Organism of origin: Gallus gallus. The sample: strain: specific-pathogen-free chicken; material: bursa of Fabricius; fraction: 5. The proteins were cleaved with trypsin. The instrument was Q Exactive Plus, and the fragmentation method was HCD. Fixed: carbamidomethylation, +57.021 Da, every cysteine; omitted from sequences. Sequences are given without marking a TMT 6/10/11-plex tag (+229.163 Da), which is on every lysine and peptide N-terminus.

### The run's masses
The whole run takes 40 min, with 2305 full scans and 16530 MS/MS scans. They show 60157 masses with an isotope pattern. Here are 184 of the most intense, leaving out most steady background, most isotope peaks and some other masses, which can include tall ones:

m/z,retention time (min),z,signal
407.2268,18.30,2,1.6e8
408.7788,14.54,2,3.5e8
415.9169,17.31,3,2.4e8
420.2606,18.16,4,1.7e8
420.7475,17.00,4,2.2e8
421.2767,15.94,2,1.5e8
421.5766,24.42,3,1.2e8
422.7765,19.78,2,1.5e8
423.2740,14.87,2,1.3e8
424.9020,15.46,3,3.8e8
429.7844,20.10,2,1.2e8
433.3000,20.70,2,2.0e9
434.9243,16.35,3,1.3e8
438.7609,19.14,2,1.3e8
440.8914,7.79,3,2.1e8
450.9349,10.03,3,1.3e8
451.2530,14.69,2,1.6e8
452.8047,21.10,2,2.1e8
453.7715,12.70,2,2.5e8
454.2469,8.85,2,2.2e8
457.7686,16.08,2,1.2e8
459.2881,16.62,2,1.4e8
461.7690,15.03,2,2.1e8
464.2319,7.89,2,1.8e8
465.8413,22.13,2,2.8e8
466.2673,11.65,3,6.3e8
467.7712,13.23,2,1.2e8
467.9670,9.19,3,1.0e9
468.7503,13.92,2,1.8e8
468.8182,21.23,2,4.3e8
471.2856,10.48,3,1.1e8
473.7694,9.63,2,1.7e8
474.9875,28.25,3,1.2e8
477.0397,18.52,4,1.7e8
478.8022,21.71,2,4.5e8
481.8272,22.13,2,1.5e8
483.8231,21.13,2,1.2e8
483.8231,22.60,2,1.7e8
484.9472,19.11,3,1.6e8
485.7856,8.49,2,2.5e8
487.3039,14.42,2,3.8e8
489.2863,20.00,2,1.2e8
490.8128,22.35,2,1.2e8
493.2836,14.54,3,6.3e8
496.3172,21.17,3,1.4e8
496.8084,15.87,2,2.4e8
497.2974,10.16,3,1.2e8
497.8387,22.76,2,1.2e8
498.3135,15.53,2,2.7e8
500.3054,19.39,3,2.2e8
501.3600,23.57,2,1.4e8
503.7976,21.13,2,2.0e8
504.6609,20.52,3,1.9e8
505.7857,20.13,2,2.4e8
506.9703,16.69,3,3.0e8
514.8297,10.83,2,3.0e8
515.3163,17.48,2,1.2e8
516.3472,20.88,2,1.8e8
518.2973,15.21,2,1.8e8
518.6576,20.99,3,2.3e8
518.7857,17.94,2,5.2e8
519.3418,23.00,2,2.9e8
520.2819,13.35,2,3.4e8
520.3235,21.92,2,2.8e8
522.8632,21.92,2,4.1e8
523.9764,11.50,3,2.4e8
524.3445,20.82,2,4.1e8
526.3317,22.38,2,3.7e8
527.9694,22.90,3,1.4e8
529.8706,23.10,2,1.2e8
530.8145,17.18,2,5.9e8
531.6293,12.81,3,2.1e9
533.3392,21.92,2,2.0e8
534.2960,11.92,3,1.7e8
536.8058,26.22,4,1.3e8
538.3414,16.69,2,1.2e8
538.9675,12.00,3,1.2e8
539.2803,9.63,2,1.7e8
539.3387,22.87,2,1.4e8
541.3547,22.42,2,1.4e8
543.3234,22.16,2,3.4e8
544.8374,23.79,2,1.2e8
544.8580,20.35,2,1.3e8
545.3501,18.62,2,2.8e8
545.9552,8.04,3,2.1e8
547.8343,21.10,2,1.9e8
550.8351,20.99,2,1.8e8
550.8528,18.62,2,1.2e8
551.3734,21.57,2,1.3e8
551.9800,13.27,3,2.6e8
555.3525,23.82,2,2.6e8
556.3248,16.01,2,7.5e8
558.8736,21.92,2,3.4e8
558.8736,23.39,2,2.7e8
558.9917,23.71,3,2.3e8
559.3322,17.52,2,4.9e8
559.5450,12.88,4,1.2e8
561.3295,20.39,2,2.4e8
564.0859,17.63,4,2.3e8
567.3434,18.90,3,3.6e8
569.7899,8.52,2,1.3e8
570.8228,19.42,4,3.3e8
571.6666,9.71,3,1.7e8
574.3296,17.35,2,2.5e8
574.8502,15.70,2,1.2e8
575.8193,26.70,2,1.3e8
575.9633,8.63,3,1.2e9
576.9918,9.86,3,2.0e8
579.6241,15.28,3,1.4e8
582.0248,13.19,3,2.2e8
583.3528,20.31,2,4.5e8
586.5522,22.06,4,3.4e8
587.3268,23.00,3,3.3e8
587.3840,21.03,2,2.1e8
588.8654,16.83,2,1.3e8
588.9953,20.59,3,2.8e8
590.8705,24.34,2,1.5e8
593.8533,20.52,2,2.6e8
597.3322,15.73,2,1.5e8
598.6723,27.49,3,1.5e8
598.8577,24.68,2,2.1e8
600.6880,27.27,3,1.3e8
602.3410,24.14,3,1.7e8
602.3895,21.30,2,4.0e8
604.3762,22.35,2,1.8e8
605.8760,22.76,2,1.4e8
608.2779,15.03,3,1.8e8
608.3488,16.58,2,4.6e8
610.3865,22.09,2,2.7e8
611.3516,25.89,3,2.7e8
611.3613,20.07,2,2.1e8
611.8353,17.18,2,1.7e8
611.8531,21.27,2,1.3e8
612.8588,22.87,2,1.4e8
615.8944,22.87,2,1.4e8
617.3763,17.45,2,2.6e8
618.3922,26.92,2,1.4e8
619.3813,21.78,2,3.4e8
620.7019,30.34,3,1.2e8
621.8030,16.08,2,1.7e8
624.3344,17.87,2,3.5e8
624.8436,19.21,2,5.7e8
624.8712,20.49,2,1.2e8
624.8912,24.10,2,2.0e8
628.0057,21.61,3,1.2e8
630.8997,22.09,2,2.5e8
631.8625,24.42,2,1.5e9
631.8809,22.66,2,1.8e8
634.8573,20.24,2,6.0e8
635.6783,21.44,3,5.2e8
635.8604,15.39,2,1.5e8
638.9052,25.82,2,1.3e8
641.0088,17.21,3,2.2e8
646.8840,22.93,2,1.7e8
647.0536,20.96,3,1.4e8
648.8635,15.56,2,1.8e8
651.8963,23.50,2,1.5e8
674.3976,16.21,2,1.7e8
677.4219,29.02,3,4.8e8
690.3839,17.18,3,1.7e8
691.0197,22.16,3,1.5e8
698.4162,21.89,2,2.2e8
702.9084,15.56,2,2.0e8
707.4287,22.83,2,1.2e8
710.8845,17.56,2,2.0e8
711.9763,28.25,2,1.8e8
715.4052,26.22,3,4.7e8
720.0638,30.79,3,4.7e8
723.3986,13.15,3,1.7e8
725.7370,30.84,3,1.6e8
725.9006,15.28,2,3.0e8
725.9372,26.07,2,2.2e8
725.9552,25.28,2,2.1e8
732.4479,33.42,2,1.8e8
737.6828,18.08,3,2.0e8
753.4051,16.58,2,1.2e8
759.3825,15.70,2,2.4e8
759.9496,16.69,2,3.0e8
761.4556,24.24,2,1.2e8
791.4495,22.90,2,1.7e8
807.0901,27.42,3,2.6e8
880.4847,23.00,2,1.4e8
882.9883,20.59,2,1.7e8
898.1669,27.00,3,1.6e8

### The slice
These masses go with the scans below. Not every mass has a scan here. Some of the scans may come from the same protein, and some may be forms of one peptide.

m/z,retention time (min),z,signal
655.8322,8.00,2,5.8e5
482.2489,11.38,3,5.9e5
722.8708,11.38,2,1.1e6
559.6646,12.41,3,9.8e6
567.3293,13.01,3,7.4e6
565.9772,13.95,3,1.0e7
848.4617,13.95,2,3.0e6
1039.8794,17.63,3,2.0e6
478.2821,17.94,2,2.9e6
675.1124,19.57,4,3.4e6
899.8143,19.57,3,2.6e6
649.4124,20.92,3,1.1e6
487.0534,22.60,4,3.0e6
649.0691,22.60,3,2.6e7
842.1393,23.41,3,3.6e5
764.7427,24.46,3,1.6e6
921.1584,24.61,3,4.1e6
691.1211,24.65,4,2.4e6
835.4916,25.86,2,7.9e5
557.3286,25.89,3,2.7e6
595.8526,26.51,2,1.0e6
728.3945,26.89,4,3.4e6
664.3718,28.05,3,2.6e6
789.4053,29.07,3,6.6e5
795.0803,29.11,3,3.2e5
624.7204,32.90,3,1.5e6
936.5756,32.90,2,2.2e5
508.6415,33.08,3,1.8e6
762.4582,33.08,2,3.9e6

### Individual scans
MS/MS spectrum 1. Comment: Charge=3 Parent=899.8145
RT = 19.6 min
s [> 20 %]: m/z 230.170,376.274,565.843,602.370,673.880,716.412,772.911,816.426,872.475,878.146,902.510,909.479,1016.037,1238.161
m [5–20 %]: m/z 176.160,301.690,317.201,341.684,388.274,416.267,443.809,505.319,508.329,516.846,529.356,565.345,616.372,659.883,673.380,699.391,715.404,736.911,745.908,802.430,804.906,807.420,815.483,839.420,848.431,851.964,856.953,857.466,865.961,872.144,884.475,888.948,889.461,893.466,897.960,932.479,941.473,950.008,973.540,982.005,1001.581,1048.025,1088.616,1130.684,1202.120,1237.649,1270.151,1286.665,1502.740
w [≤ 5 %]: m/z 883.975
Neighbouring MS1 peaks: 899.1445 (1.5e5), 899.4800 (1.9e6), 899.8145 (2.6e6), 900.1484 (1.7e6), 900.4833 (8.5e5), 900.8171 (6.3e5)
Best match: SVLKEDTDM[Oxidation]DSVSVNPEK isolated at M+1
Confidence: 0.99
Annotation: 230.170 whole tag; 301.690 y3++; 317.201 b1; 376.274 y1; 388.274 a2; 416.267 b2; 443.809 b4++; 505.319 y2; 508.329 b5++; 529.356 b3; 565.843 b6++; 602.370 y3; 616.372 b7++; 673.880 b8++; 699.391 y4-NH3; 716.412 y4; 804.906 b10++; 815.483 y5; 839.420 b11-H2O++; 848.431 b11++; 878.146 prec-CH4SO+++; 888.948 b12-H2O++; 889.461 b12-NH3++; 893.466 prec-H2O+++; 897.960 b12++; 902.510 y6; 932.479 b13-H2O++; 941.473 b13++; 982.005 b14-H2O++; 1001.581 y7; 1048.025 b15++; 1088.616 y8; 1130.684 b6

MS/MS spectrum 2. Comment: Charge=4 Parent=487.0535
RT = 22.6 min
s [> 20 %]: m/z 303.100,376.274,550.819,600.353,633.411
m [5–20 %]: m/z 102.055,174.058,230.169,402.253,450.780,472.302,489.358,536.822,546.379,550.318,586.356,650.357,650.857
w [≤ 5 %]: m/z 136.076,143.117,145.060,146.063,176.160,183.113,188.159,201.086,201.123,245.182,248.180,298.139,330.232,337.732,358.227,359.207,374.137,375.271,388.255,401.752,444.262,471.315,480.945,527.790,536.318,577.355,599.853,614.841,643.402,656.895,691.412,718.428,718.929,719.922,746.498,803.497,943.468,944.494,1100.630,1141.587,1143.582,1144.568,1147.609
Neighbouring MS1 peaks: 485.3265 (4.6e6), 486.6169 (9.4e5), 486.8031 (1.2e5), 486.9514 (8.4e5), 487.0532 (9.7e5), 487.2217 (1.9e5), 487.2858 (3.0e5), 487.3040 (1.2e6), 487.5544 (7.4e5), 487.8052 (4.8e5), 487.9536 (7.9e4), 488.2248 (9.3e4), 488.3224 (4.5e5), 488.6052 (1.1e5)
Best match: KSEPAEVLSGIK
Confidence: 0.99
Annotation: 102.055 imm. E; 145.060 int(SG); 183.113 int(LS-H2O); 201.086 int(AE); 201.123 int(LS); 230.169 whole tag; 245.182 y2++; 298.139 int(EPA); 337.732 b2++; 376.274 y1; 402.253 b3++; 450.780 b4++; 489.358 y2; 546.379 y3; 550.819 b6++; 600.353 b7++; 633.411 y4; 656.895 b8++; 691.412 b9-H2O++; 719.922 b10-H2O++; 746.498 y5; 803.497 b3; 1100.630 b6

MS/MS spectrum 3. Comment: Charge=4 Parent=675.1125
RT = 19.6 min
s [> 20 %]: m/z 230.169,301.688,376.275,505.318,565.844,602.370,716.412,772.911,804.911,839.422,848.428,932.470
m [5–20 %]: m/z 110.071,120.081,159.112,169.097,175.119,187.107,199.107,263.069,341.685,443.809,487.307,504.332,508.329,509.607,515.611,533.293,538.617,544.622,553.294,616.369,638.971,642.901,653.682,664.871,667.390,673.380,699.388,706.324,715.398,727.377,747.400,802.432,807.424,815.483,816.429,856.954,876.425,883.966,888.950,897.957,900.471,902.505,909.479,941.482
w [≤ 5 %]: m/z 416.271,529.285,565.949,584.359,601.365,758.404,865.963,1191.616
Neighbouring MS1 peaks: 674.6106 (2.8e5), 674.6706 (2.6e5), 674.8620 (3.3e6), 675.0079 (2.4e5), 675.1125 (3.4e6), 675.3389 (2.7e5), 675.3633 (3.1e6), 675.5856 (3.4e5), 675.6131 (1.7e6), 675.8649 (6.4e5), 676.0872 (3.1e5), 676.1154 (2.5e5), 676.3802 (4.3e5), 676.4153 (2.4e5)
Best match: SVLKEDTDM[Oxidation]DSVSVNPEK isolated at M+1
Confidence: 0.99
Annotation: 159.112 int(SV-CO); 169.097 int(SV-H2O); 187.107 int(SV); 230.169 whole tag; 263.069 int(DM[Oxidation]); 301.688 y3++; 376.275 y1; 416.271 b2; 443.809 b4++; 487.307 y2-H2O; 505.318 y2; 508.329 b5++; 565.844 b6++; 584.359 y3-H2O; 602.370 y3; 616.369 b7++; 664.871 b8-H2O++; 699.388 y4-NH3; 716.412 y4; 747.400 b9++; 804.911 b10++; 815.483 y5; 839.422 b11-H2O++; 848.428 b11++; 888.950 b12-H2O++; 897.957 b12++; 902.505 y6; 932.470 b13-H2O++; 941.482 b13++

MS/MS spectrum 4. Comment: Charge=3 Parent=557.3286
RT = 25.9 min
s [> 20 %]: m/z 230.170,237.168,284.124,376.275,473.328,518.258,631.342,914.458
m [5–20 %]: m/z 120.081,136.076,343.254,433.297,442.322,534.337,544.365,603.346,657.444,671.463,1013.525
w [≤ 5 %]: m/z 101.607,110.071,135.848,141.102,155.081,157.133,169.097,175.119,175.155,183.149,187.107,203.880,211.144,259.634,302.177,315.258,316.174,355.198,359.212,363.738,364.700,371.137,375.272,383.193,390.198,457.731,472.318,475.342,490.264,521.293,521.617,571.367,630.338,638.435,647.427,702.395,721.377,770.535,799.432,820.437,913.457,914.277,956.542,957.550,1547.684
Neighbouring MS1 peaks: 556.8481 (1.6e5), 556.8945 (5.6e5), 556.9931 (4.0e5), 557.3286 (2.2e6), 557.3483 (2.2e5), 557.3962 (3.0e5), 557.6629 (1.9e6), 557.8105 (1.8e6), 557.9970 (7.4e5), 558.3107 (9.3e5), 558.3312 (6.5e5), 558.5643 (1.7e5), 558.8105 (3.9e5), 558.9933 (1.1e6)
Best match: CQLPADVLAPK
Confidence: 0.99
Annotation: 141.102 int(PA-CO); 169.097 int(PA); 183.149 int(LP-CO); 211.144 int(LP); 230.170 whole tag; 237.168 y2++; 284.124 int(PAD); 376.275 y1; 383.193 int(PADV); 390.198 b1; 473.328 y2; 490.264 a2; 518.258 b2; 544.365 y3; 603.346 a3; 631.342 b3; 657.444 y4; 799.432 b5; 914.458 b6; 1013.525 b7

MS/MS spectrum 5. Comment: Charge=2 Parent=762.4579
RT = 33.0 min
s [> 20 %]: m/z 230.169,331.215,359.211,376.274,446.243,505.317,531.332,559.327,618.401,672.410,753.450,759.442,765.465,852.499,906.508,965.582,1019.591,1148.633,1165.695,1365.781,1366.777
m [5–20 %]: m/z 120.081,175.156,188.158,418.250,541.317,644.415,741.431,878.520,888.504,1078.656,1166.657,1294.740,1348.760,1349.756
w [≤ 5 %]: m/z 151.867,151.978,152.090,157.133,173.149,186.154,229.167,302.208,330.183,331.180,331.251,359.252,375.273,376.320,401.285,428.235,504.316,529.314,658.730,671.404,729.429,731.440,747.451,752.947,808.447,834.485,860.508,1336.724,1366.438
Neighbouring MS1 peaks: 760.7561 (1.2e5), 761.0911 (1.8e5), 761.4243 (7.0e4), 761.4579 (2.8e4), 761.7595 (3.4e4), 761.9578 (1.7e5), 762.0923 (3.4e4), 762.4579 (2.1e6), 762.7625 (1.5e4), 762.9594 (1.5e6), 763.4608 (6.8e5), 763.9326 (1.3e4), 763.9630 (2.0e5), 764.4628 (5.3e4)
Best match: ESLLSFIEK
Confidence: 0.99
Annotation: 120.081 imm. F; 230.169 whole tag; 331.215 a1; 359.211 b1; 376.274 y1; 418.250 a2; 428.235 b2-H2O; 446.243 b2; 505.317 y2; 531.332 a3; 541.317 b3-H2O; 559.327 b3; 618.401 y3; 644.415 a4; 672.410 b4; 741.431 b5-H2O; 747.451 y4-H2O; 753.450 prec-H2O++; 759.442 b5; 765.465 y4; 834.485 y5-H2O; 852.499 y5; 878.520 a6; 888.504 b6-H2O; 906.508 b6; 965.582 y6; 1019.591 b7; 1078.656 y7; 1148.633 b8; 1165.695 y8

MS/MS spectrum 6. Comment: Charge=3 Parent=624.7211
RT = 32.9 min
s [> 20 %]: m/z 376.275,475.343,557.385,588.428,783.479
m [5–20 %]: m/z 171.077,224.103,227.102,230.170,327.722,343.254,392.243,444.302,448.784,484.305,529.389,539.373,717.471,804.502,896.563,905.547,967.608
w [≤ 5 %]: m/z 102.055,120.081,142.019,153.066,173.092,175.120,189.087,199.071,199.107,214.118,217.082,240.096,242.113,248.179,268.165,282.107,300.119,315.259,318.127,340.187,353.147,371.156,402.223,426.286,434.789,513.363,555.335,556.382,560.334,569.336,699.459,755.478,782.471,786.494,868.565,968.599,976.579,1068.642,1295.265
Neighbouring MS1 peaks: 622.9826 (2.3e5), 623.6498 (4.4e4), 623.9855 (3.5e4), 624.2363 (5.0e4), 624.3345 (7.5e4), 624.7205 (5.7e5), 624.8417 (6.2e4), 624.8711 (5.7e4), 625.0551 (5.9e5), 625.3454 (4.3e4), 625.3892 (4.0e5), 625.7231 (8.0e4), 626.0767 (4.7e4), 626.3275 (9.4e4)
Best match: ITIPEIATSELVK
Confidence: 0.99
Annotation: 102.055 imm. E; 171.077 int(TS-H2O); 173.092 int(AT); 189.087 int(TS); 199.071 int(SE-H2O); 199.107 int(PE-CO); 217.082 int(SE); 227.102 int(PE); 230.170 whole tag; 300.119 int(TSE-H2O); 315.259 a1; 318.127 int(TSE); 340.187 int(IPE); 343.254 b1; 376.275 y1; 426.286 b2-H2O; 444.302 b2; 475.343 y2; 529.389 a3; 539.373 b3-H2O; 557.385 b3; 588.428 y3; 699.459 y4-H2O; 717.471 y4; 783.479 b5; 786.494 y5-H2O; 804.502 y5; 868.565 a6; 896.563 b6; 905.547 y6; 967.608 b7; 976.579 y7; 1068.642 b8

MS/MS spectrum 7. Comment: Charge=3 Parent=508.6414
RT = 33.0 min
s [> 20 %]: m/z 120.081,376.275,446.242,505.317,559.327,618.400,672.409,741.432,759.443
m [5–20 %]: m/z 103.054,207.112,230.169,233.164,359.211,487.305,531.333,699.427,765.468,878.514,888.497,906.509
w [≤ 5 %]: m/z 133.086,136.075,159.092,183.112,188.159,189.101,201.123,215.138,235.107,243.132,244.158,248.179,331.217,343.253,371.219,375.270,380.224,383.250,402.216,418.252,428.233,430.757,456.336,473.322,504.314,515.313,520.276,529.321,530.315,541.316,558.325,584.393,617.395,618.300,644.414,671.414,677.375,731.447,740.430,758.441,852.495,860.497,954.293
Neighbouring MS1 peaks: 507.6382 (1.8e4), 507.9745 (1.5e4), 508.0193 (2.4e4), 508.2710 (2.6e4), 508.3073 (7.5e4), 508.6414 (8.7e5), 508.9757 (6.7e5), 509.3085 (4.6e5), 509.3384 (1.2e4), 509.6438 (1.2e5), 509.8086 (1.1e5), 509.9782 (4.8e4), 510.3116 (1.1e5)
Same neutral mass as scan 5, at another charge and at about the same time. Recurring here: scan 5's b4, b5, b6, y1, y2, y3, y4 and y5.
Best match: ESLLSFIEK
Confidence: 0.99
Annotation: 120.081 imm. F; 183.112 int(SL-H2O); 201.123 int(SL); 207.112 int(SF-CO); 215.138 int(IE-CO); 230.169 whole tag; 235.107 int(SF); 243.132 int(IE); 244.158 y2-H2O++; 331.217 a1; 359.211 b1; 376.275 y1; 418.252 a2; 428.233 b2-H2O; 446.242 b2; 487.305 y2-H2O; 505.317 y2; 531.333 a3; 541.316 b3-H2O; 559.327 b3; 618.400 y3; 644.414 a4; 672.409 b4; 731.447 a5; 741.432 b5-H2O; 759.443 b5; 765.468 y4; 852.495 y5; 878.514 a6; 888.497 b6-H2O; 906.509 b6

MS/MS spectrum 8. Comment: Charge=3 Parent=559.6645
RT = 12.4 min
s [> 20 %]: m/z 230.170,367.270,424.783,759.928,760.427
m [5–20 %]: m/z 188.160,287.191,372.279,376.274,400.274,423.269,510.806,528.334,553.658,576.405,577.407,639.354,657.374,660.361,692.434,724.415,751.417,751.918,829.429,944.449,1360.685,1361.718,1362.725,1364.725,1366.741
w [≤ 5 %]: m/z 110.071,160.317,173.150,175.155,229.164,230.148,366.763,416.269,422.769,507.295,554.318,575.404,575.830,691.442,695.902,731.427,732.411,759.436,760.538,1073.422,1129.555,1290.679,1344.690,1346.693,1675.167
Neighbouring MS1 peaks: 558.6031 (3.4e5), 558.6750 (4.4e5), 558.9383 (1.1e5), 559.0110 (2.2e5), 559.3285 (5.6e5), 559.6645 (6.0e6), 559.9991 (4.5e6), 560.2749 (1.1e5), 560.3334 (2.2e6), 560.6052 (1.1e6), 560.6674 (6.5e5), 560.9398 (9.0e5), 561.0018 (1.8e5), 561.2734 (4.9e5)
Best match: GLQEGDDKK
Confidence: 0.99
Annotation: 230.170 whole tag; 287.191 b1; 367.270 y2++; 372.279 a2; 376.274 y1; 400.274 b2; 416.269 y3-NH3++; 424.783 y3++; 510.806 y5++; 528.334 b3; 553.658 prec-H2O+++; 639.354 y7++; 657.374 b4; 695.902 y8++; 829.429 b6; 944.449 b7

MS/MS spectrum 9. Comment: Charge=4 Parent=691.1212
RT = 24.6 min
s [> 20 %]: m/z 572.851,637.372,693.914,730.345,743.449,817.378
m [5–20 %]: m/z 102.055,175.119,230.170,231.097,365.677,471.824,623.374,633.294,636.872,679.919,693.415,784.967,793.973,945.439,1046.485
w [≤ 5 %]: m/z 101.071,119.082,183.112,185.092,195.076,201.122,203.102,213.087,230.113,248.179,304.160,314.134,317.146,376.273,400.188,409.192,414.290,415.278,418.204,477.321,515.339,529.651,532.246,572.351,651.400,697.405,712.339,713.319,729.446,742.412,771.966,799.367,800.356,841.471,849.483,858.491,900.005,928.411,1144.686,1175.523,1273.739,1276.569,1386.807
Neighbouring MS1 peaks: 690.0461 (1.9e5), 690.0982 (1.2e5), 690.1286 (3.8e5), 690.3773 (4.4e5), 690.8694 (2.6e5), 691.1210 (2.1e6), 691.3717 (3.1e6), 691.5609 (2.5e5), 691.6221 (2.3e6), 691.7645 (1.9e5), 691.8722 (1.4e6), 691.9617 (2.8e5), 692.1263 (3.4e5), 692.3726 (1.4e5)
Best match: IKEISDEIVTETQSPTNNER
Confidence: 0.99
Annotation: 101.071 imm. Q; 102.055 imm. E; 175.119 y1; 183.112 int(IS-H2O); 185.092 int(SP); 201.122 int(IS); 203.102 int(TE-CO); 213.087 int(TE-H2O); 230.113 int(TQ); 230.170 whole tag; 231.097 int(TE); 304.160 y2; 317.146 int(TQS); 365.677 y6++; 409.192 y7++; 415.278 b3++; 418.204 y3; 471.824 b4++; 515.339 b5++; 532.246 y4; 572.851 b6++; 633.294 y5; 637.372 b7++; 693.914 b8++; 712.339 y6-H2O; 713.319 y6-NH3; 730.345 y6; 743.449 b9++; 784.967 b10-H2O++; 793.973 b10++; 799.367 y7-H2O; 800.356 y7-NH3; 817.378 y7; 849.483 b11-H2O++; 858.491 b11++; 900.005 b12-H2O++; 928.411 y8-NH3; 945.439 y8; 1046.485 y9; 1144.686 b6; 1175.523 y10; 1273.739 b7; 1276.569 y11

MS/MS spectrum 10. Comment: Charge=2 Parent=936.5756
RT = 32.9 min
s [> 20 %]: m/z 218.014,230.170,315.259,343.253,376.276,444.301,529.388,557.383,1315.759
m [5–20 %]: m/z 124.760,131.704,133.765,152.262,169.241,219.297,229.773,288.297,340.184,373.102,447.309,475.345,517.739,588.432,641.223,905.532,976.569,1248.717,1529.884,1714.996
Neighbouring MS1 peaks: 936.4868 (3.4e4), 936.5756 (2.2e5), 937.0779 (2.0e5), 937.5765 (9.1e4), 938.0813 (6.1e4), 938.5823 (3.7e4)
Same neutral mass as scan 6, in a different charge state and at about the same time. Recurring here: scan 6's b1, b2, b3, y1, y2, y3 and y7.
Best match: ITIPEIATSELVK
Confidence: 0.99
Annotation: 230.170 whole tag; 315.259 a1; 340.184 int(IPE); 343.253 b1; 376.276 y1; 444.301 b2; 475.345 y2; 529.388 a3; 557.383 b3; 588.432 y3; 976.569 y7; 1315.759 y10; 1529.884 y12

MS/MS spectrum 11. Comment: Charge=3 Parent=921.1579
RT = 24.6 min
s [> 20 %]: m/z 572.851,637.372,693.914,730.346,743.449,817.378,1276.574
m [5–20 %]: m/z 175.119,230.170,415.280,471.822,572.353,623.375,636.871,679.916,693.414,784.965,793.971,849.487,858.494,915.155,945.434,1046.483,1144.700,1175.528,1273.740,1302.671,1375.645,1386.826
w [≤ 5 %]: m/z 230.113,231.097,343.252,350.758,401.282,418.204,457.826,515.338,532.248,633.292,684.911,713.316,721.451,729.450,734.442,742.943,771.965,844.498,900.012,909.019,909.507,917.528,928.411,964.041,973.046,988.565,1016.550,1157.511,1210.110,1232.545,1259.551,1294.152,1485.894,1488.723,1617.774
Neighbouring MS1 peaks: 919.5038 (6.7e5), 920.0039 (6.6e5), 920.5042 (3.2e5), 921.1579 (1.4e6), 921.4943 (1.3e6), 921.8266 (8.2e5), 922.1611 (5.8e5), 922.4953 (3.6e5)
The same neutral mass as scan 9, in a different charge state and at about the same time. Shared peaks include scan 9's y4, y5, y6, y7, y8, y9, y10 and y11.
Best match: IKEISDEIVTETQSPTNNER
Confidence: 0.99
Annotation: 175.119 y1; 230.113 int(TQ); 230.170 whole tag; 231.097 int(TE); 343.252 b1; 350.758 b2++; 415.280 b3++; 418.204 y3; 471.822 b4++; 515.338 b5++; 532.248 y4; 572.851 b6++; 633.292 y5; 637.372 b7++; 684.911 b8-H2O++; 693.914 b8++; 713.316 y6-NH3; 730.346 y6; 734.442 b9-H2O++; 743.449 b9++; 784.965 b10-H2O++; 793.971 b10++; 817.378 y7; 849.487 b11-H2O++; 858.494 b11++; 900.012 b12-H2O++; 909.019 b12++; 915.155 prec-H2O+++; 928.411 y8-NH3; 945.434 y8; 964.041 b13-H2O++; 973.046 b13++; 1046.483 y9; 1144.700 b6; 1157.511 y10-H2O; 1175.528 y10; 1210.110 y19++; 1259.551 y11-NH3; 1273.740 b7; 1276.574 y11; 1375.645 y12; 1386.826 b8; 1485.894 b9; 1488.723 y13; 1617.774 y14

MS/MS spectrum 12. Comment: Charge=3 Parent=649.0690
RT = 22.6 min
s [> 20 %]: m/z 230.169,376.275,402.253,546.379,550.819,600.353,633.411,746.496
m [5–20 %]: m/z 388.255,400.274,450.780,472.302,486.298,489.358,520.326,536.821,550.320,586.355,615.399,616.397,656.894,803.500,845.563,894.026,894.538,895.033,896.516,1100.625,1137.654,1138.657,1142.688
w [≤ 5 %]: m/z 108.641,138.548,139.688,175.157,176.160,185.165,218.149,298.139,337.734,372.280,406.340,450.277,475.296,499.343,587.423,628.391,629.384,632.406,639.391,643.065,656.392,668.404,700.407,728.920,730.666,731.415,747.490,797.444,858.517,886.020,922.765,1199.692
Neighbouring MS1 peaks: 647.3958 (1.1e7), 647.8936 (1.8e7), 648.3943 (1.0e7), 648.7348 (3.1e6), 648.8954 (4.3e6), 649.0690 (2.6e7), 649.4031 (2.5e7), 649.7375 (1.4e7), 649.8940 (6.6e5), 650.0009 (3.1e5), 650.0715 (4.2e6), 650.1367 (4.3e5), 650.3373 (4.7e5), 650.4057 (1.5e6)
Same neutral mass as scan 2, in a different charge state and at about the same time. Shared peaks include that scan's b6++, b7++, b8++, y1, y2, y3, y4 and y5.
Best match: KSEPAEVLSGIK
Confidence: 0.99
Annotation: 230.169 whole tag; 298.139 int(EPA); 337.734 b2++; 376.275 y1; 402.253 b3++; 450.780 b4++; 486.298 b5++; 489.358 y2; 546.379 y3; 550.819 b6++; 587.423 b1; 600.353 b7++; 615.399 y4-H2O; 633.411 y4; 643.065 prec-H2O+++; 656.894 b8++; 700.407 b9++; 728.920 b10++; 746.496 y5; 803.500 b3; 845.563 y6; 1100.625 b6; 1142.688 y9; 1199.692 b7

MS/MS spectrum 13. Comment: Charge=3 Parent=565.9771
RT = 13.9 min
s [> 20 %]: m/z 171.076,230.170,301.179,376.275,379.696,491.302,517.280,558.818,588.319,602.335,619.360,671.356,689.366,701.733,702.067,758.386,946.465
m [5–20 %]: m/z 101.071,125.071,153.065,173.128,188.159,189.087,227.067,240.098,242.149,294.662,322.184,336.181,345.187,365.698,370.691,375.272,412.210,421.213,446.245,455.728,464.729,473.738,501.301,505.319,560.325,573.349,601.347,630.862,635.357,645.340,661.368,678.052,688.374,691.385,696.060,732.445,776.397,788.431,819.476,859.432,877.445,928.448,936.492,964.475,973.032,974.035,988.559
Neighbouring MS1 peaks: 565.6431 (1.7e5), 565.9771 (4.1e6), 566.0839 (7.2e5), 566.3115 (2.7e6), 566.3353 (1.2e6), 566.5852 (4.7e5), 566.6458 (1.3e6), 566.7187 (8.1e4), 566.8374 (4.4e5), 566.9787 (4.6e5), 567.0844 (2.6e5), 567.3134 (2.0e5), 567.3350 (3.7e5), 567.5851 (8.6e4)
Best match: SEAATSTSLQDK
Confidence: 0.99
Annotation: 101.071 imm. Q; 171.076 int(TS-H2O); 189.087 int(TS); 230.170 whole tag; 242.149 int(LQ); 301.179 y3-H2O++; 376.275 y1; 446.245 b2; 491.302 y2; 517.280 b3; 560.325 a4; 588.319 b4; 601.347 y3-H2O; 602.335 y3-NH3; 619.360 y3; 661.368 a5; 671.356 b5-H2O; 689.366 b5; 732.445 y4; 758.386 b6-H2O; 776.397 b6; 819.476 y5; 859.432 b7-H2O; 877.445 b7; 946.465 b8-H2O; 964.475 b8

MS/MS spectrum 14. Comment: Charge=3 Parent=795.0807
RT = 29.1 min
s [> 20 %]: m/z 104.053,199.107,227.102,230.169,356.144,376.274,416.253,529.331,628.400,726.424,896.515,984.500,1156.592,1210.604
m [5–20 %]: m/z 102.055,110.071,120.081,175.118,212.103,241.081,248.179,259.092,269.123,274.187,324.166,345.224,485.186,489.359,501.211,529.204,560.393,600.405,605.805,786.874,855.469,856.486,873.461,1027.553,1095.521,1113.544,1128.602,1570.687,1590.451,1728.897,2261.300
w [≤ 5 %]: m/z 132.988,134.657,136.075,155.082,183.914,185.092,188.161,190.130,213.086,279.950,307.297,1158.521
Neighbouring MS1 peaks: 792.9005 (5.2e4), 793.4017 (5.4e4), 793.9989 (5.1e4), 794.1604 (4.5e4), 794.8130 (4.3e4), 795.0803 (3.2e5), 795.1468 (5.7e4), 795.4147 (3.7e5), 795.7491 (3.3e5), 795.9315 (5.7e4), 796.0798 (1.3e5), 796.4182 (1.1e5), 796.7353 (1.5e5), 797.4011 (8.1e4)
Best match: WIVPGGGM[Oxidation]EPEEEPNVAAVR isolated at M+1
Confidence: 0.85
Competing matches: another sequence or form, probability 0.15
Annotation: 102.055 imm. E; 104.053 imm. M; 155.082 int(PG); 175.118 y1; 199.107 int(EP-CO); 212.103 int(PN); 227.102 int(EP); 230.169 whole tag; 241.081 int(EE-H2O); 259.092 int(EE); 269.123 int(PGGG); 274.187 y2; 345.224 y3; 356.144 int(EPE); 416.253 b1; 485.186 int(EPEE); 529.331 b2; 600.405 a3; 605.805 y11++; 628.400 b3; 726.424 y7; 855.469 y8; 896.515 b7; 984.500 y9; 1113.544 y10; 1210.604 y11

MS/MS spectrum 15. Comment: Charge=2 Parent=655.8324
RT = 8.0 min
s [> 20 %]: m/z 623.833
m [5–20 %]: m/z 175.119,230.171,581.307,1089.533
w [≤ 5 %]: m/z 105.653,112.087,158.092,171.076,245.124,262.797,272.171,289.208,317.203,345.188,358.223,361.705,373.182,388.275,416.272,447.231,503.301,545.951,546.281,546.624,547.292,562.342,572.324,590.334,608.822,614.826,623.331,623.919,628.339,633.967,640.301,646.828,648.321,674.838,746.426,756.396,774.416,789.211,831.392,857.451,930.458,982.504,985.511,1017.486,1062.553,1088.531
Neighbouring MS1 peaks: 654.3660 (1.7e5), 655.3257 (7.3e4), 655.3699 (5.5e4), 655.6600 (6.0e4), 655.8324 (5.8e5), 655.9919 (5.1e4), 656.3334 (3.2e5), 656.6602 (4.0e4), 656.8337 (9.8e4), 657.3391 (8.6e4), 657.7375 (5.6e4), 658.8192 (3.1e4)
Best match: SVSSPSM[Oxidation]QSR
Confidence: 0.85
Competing matches: another sequence or form, probability 0.15
Annotation: 112.087 imm. R-NH3; 158.092 y1-NH3; 175.119 y1; 230.171 whole tag; 245.124 y2-NH3; 289.208 a1; 317.203 b1; 373.182 y3-NH3; 388.275 a2; 416.272 b2; 503.301 b3; 562.342 a4; 572.324 b4-H2O; 590.334 b4; 623.833 prec-CH4SO++; 646.828 prec-H2O++; 746.426 a6; 756.396 b6-H2O; 774.416 b6; 831.392 y8-CH4SO; 857.451 b7-CH4SO; 930.458 y9-CH4SO; 985.511 b8-CH4SO

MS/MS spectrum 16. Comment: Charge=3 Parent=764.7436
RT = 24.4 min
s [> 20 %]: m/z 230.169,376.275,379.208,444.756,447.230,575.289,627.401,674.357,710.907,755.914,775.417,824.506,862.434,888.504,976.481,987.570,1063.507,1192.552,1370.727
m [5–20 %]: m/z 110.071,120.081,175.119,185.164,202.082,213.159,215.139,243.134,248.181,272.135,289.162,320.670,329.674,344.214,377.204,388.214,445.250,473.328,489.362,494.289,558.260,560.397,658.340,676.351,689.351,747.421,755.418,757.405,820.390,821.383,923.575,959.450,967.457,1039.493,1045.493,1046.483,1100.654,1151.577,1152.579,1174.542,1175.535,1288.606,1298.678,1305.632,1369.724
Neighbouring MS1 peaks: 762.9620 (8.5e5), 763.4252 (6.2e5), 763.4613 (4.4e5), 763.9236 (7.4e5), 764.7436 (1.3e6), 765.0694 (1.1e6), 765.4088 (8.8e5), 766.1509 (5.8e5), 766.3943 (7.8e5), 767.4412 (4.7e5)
Best match: M[Oxidation]PTTVLVLESNSTVQGTNR
Confidence: 0.95
Annotation: 175.119 y1; 185.164 int(VL-CO); 202.082 int(SN); 213.159 int(VL); 215.139 int(LE-CO); 230.169 whole tag; 243.134 int(LE); 272.135 y2-NH3; 289.162 y2; 377.204 b1; 447.230 y4; 558.260 y5-NH3; 575.289 y5; 658.340 b4-H2O; 674.357 y6; 676.351 b4; 747.421 a5; 757.405 b5-H2O; 775.417 b5; 824.506 b6-CH4SO; 862.434 y8; 888.504 b6; 923.575 b7-CH4SO; 959.450 y9-NH3; 976.481 y9; 987.570 b7; 1045.493 y10-H2O; 1046.483 y10-NH3; 1063.507 y10; 1100.654 b8; 1174.542 y11-H2O; 1175.535 y11-NH3; 1192.552 y11; 1288.606 y12-NH3; 1305.632 y12

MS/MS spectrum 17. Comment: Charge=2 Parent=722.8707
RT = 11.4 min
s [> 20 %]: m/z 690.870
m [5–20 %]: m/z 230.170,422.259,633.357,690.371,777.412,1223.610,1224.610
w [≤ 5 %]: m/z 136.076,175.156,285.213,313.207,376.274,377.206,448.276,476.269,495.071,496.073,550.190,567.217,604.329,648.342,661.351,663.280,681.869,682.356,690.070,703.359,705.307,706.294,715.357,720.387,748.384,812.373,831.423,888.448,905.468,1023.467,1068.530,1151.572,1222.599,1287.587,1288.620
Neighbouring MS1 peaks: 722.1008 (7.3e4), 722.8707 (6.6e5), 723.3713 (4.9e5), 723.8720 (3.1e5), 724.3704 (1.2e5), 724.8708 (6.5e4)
Best match: M[Oxidation]YQGSPCK
Confidence: 0.99
Annotation: 136.076 imm. Y; 230.170 whole tag; 376.274 y1; 377.206 b1; 476.269 b2-CH4SO; 604.329 b3-CH4SO; 633.357 y3; 661.351 b4-CH4SO; 690.870 prec-CH4SO++; 703.359 y4-NH3; 720.387 y4; 748.384 b5-CH4SO; 777.412 y5; 812.373 b5; 888.448 y6-NH3; 905.468 y6; 1068.530 y7

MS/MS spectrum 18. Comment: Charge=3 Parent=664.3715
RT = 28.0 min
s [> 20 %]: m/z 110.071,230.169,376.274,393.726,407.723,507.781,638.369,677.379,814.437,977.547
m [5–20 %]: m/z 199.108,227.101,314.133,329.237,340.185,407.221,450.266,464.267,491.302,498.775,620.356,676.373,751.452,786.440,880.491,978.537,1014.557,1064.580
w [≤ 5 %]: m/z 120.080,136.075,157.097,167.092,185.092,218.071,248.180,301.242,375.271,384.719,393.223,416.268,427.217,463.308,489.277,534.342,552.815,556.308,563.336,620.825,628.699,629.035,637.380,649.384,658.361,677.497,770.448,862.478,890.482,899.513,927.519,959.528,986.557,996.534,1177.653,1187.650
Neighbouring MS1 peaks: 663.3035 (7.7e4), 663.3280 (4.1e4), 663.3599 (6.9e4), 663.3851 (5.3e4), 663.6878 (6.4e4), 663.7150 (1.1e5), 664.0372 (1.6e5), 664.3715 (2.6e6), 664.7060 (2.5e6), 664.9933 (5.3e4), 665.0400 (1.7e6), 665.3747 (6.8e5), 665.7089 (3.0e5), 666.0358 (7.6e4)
Best match: VSFGGHLSPELFDK
Confidence: 0.99
Annotation: 110.071 imm. H; 120.080 imm. F; 157.097 int(SP-CO); 185.092 int(SP); 199.108 int(PE-CO); 227.101 int(PE); 230.169 whole tag; 301.242 a1; 314.133 int(SPE); 329.237 b1; 340.185 int(PEL); 376.274 y1; 407.723 b6++; 416.268 b2; 427.217 int(LSPE); 464.267 b7++; 489.277 y6++; 491.302 y2; 498.775 b8-H2O++; 507.781 b8++; 556.308 b9++; 563.336 b3; 620.356 b4; 620.825 b10++; 638.369 y3; 649.384 a5; 658.361 prec-H2O+++; 677.379 b5; 751.452 y4; 786.440 a6; 814.437 b6; 862.478 y5-H2O; 880.491 y5; 927.519 b7; 959.528 y6-H2O; 977.547 y6; 986.557 a8; 996.534 b8-H2O; 1014.557 b8; 1064.580 y7; 1177.653 y8

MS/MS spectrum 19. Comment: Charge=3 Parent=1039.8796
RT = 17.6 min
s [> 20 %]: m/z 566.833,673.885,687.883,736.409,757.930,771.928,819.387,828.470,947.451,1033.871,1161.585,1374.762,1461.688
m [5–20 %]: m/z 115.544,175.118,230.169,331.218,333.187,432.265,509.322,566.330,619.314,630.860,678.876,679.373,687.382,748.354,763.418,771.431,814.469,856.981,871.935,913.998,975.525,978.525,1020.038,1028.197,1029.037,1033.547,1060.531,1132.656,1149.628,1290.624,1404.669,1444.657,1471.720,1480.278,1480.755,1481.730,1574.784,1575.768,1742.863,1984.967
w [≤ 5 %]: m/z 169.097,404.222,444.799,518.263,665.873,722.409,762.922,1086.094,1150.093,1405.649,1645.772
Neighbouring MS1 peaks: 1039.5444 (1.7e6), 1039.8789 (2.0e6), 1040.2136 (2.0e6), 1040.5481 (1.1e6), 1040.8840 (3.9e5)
Best match: TTVKEDQNPALGNETLQAETNASAR isolated at M+1
Confidence: 0.99
Annotation: 169.097 int(PA); 175.118 y1; 230.169 whole tag; 331.218 b1; 333.187 y3; 404.222 y4; 432.265 b2; 444.799 b4++; 509.322 b5++; 518.263 y5; 566.833 b6++; 619.314 y6; 630.860 b7++; 678.876 b8-H2O++; 679.373 b8-NH3++; 687.883 b8++; 736.409 b9++; 748.354 y7; 762.922 b10-H2O++; 763.418 b10-NH3++; 771.928 b10++; 819.387 y8; 828.470 b11++; 856.981 b12++; 871.935 y17++; 913.998 b13++; 947.451 y9; 978.525 b14++; 1020.038 b15-H2O++; 1029.037 b15++; 1033.547 prec-H2O+++; 1033.871 prec-NH3+++; 1060.531 y10; 1132.656 b6; 1149.628 b17++; 1161.585 y11; 1290.624 y12; 1374.762 b8; 1404.669 y13; 1444.657 y14-NH3; 1461.688 y14; 1574.784 y15; 1742.863 y17; 1984.967 y19

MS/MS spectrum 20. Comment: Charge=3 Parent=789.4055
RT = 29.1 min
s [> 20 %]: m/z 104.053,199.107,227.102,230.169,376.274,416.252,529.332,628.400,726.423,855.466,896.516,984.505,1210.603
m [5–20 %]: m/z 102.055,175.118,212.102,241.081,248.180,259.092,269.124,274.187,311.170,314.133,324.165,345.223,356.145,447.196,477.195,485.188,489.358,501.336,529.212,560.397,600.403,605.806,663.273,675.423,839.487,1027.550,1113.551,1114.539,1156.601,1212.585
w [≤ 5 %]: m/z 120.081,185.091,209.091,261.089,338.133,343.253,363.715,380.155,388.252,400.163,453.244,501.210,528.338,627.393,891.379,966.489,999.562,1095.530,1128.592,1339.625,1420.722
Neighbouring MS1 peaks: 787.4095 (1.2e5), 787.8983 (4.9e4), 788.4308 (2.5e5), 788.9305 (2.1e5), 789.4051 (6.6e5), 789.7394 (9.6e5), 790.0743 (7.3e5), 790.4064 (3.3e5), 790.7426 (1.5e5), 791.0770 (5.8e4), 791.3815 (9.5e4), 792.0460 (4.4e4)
Best match: WIVPGGGMEPEEEPNVAAVR
Confidence: 0.99
Annotation: 102.055 imm. E; 104.053 imm. M; 175.118 y1; 199.107 int(EP-CO); 209.091 int(EP-H2O); 212.102 int(PN); 227.102 int(EP); 230.169 whole tag; 241.081 int(EE-H2O); 259.092 int(EE); 261.089 int(ME); 269.124 int(PGGG); 274.187 y2; 311.170 int(PNV); 338.133 int(EPE-H2O); 345.223 y3; 356.145 int(EPE); 363.715 y7++; 388.252 a1; 400.163 int(PGGGM); 416.252 b1; 453.244 int(PNVAA); 485.188 int(EPEE); 501.336 a2; 529.332 b2; 600.403 a3; 605.806 y11++; 628.400 b3; 726.423 y7; 839.487 b6; 855.466 y8; 896.516 b7; 966.489 y9-H2O; 984.505 y9; 999.562 a8; 1027.550 b8; 1095.530 y10-H2O; 1113.551 y10; 1156.601 b9; 1210.603 y11

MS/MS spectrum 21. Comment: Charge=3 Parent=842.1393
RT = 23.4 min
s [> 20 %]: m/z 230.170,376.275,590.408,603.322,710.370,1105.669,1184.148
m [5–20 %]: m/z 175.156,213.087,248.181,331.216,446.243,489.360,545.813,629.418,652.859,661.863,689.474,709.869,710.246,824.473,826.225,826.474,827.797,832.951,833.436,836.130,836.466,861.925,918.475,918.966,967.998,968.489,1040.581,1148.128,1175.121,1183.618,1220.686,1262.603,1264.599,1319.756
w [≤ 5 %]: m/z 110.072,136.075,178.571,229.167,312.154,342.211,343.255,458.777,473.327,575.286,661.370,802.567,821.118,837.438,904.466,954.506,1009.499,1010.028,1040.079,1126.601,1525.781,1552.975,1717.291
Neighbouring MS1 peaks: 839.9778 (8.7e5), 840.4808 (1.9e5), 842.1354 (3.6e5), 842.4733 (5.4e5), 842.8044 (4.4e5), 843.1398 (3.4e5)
Best match: TDESAKDVN[Deamidated]SSELVTLK
Confidence: 0.99
Annotation: 230.170 whole tag; 331.216 b1; 376.275 y1; 446.243 b2; 489.360 y2; 545.813 b6++; 575.286 b3; 590.408 y3; 603.322 b7++; 652.859 b8++; 689.474 y4; 710.370 b9++; 802.567 y5; 836.130 prec-H2O+++; 836.466 prec-NH3+++; 861.925 b12++; 918.475 b13++; 967.998 b14++; 1040.079 y15++; 1040.581 y15++ M+1; 1105.669 y8; 1220.686 y9; 1319.756 y10

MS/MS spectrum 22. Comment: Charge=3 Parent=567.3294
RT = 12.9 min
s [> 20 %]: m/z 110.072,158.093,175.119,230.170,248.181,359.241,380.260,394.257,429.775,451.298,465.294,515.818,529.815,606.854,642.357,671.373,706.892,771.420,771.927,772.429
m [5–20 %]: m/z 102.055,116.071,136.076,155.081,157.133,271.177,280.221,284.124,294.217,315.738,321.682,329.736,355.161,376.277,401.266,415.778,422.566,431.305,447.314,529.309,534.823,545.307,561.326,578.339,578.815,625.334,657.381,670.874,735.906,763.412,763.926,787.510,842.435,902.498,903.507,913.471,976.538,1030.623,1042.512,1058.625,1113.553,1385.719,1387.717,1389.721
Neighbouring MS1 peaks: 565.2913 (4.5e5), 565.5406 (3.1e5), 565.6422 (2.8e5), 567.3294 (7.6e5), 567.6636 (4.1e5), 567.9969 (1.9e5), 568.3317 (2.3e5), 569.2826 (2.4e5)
Best match: KAEAAEPGEALR
Confidence: 0.99
Annotation: 102.055 imm. E; 155.081 int(PG); 158.093 y1-NH3; 175.119 y1; 230.170 whole tag; 271.177 y2-NH3; 284.124 int(EPG); 294.217 b1++; 321.682 y6++; 329.736 b2++; 355.161 int(AEPG); 359.241 y3; 394.257 b3++; 429.775 b4++; 465.294 b5++; 529.815 b6++; 545.307 y5; 561.326 prec-H2O+++; 578.339 b7++; 606.854 b8++; 625.334 y6-NH3; 642.357 y6; 671.373 b9++; 706.892 b10++; 787.510 b3; 842.435 y8; 913.471 y9; 1030.623 a6; 1042.512 y10; 1058.625 b6; 1113.553 y11

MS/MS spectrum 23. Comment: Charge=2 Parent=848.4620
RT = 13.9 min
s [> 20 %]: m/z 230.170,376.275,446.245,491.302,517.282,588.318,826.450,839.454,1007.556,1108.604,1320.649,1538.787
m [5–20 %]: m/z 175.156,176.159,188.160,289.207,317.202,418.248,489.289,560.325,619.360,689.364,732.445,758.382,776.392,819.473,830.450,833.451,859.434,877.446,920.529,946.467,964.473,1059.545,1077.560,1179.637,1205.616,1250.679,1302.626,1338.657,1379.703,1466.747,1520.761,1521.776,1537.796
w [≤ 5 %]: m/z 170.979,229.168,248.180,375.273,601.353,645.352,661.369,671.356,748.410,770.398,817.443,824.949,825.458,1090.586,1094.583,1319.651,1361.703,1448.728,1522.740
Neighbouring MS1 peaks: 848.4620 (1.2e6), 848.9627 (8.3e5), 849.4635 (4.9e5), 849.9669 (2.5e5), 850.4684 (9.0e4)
The same neutral mass as scan 13, at another charge and at about the same time. Recurring here: scan 13's b6, b7, b8, y1, y2, y3, y4 and y5.
Best match: SEAATSTSLQDK
Confidence: 0.99
Annotation: 230.170 whole tag; 289.207 a1; 317.202 b1; 376.275 y1; 418.248 a2; 446.245 b2; 489.289 a3; 491.302 y2; 517.282 b3; 560.325 a4; 588.318 b4; 601.353 y3-H2O; 619.360 y3; 661.369 a5; 671.356 b5-H2O; 689.364 b5; 732.445 y4; 758.382 b6-H2O; 776.392 b6; 819.473 y5; 839.454 prec-H2O++; 859.434 b7-H2O; 877.446 b7; 920.529 y6; 946.467 b8-H2O; 964.473 b8; 1007.556 y7; 1059.545 b9-H2O; 1077.560 b9; 1090.586 y8-H2O; 1108.604 y8; 1179.637 y9; 1205.616 b10; 1250.679 y10; 1302.626 b11-H2O; 1320.649 b11; 1361.703 y11-H2O

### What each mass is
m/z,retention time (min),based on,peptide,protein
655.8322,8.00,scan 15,SVSSPSM[Oxidation]QSR,ANAPC1
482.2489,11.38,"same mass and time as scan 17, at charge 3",M[Oxidation]YQGSPCK,CPD
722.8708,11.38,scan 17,M[Oxidation]YQGSPCK,CPD
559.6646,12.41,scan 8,GLQEGDDKK,MKI67
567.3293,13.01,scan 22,KAEAAEPGEALR,CPD
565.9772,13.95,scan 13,SEAATSTSLQDK,MKI67
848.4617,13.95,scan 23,SEAATSTSLQDK,MKI67
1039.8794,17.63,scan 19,TTVKEDQNPALGNETLQAETNASAR isolated at M+1,MKI67
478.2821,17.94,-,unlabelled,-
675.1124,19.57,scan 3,SVLKEDTDM[Oxidation]DSVSVNPEK isolated at M+1,MKI67
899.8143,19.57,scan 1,SVLKEDTDM[Oxidation]DSVSVNPEK isolated at M+1,MKI67
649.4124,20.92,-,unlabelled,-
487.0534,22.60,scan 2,KSEPAEVLSGIK,MKI67
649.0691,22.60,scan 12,KSEPAEVLSGIK,MKI67
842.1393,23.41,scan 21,TDESAKDVN[Deamidated]SSELVTLK,MKI67
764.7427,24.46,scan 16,M[Oxidation]PTTVLVLESNSTVQGTNR,MKI67
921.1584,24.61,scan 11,IKEISDEIVTETQSPTNNER,MKI67
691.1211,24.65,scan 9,IKEISDEIVTETQSPTNNER,MKI67
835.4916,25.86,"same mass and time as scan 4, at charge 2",CQLPADVLAPK,MKI67
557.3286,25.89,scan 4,CQLPADVLAPK,MKI67
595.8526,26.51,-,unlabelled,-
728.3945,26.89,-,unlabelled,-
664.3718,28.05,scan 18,VSFGGHLSPELFDK,MKI67
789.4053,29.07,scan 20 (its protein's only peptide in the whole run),WIVPGGGMEPEEEPNVAAVR,NUDT3 (rests on one peptide)
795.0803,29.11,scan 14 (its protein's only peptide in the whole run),WIVPGGGM[Oxidation]EPEEEPNVAAVR isolated at M+1,NUDT3 (rests on one peptide)
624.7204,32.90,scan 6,ITIPEIATSELVK,ANAPC1
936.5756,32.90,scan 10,ITIPEIATSELVK,ANAPC1
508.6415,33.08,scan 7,ESLLSFIEK,CPD
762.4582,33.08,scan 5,ESLLSFIEK,CPD

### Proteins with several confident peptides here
- Scans 1, 2, 3, 4, 8, 9, 11, 12, 13, 16, 18, 19, 21 and 23: 10 peptides of Marker of proliferation Ki-67 (MKI67, A0A8V0XI12). These scans cover residues 653-666, 1037-1054, 1191-1202, 1802-1821, 1855-1873, 1888-1904, 2107-2140, 2418-2429 and 2476-2486 of its 2540 residues.
- Scans 5, 7, 17 and 22: 3 peptides of Carboxypeptidase D (CPD, A0A8V1AK78). These scans cover residues 35-46, 345-353 and 694-701 of its 1360 residues.
- Scans 6, 10 and 15: 2 peptides of Anaphase-promoting complex subunit 1 (ANAPC1, A0A8V0ZB40). These scans cover residues 335-344 and 612-624 of its 1948 residues.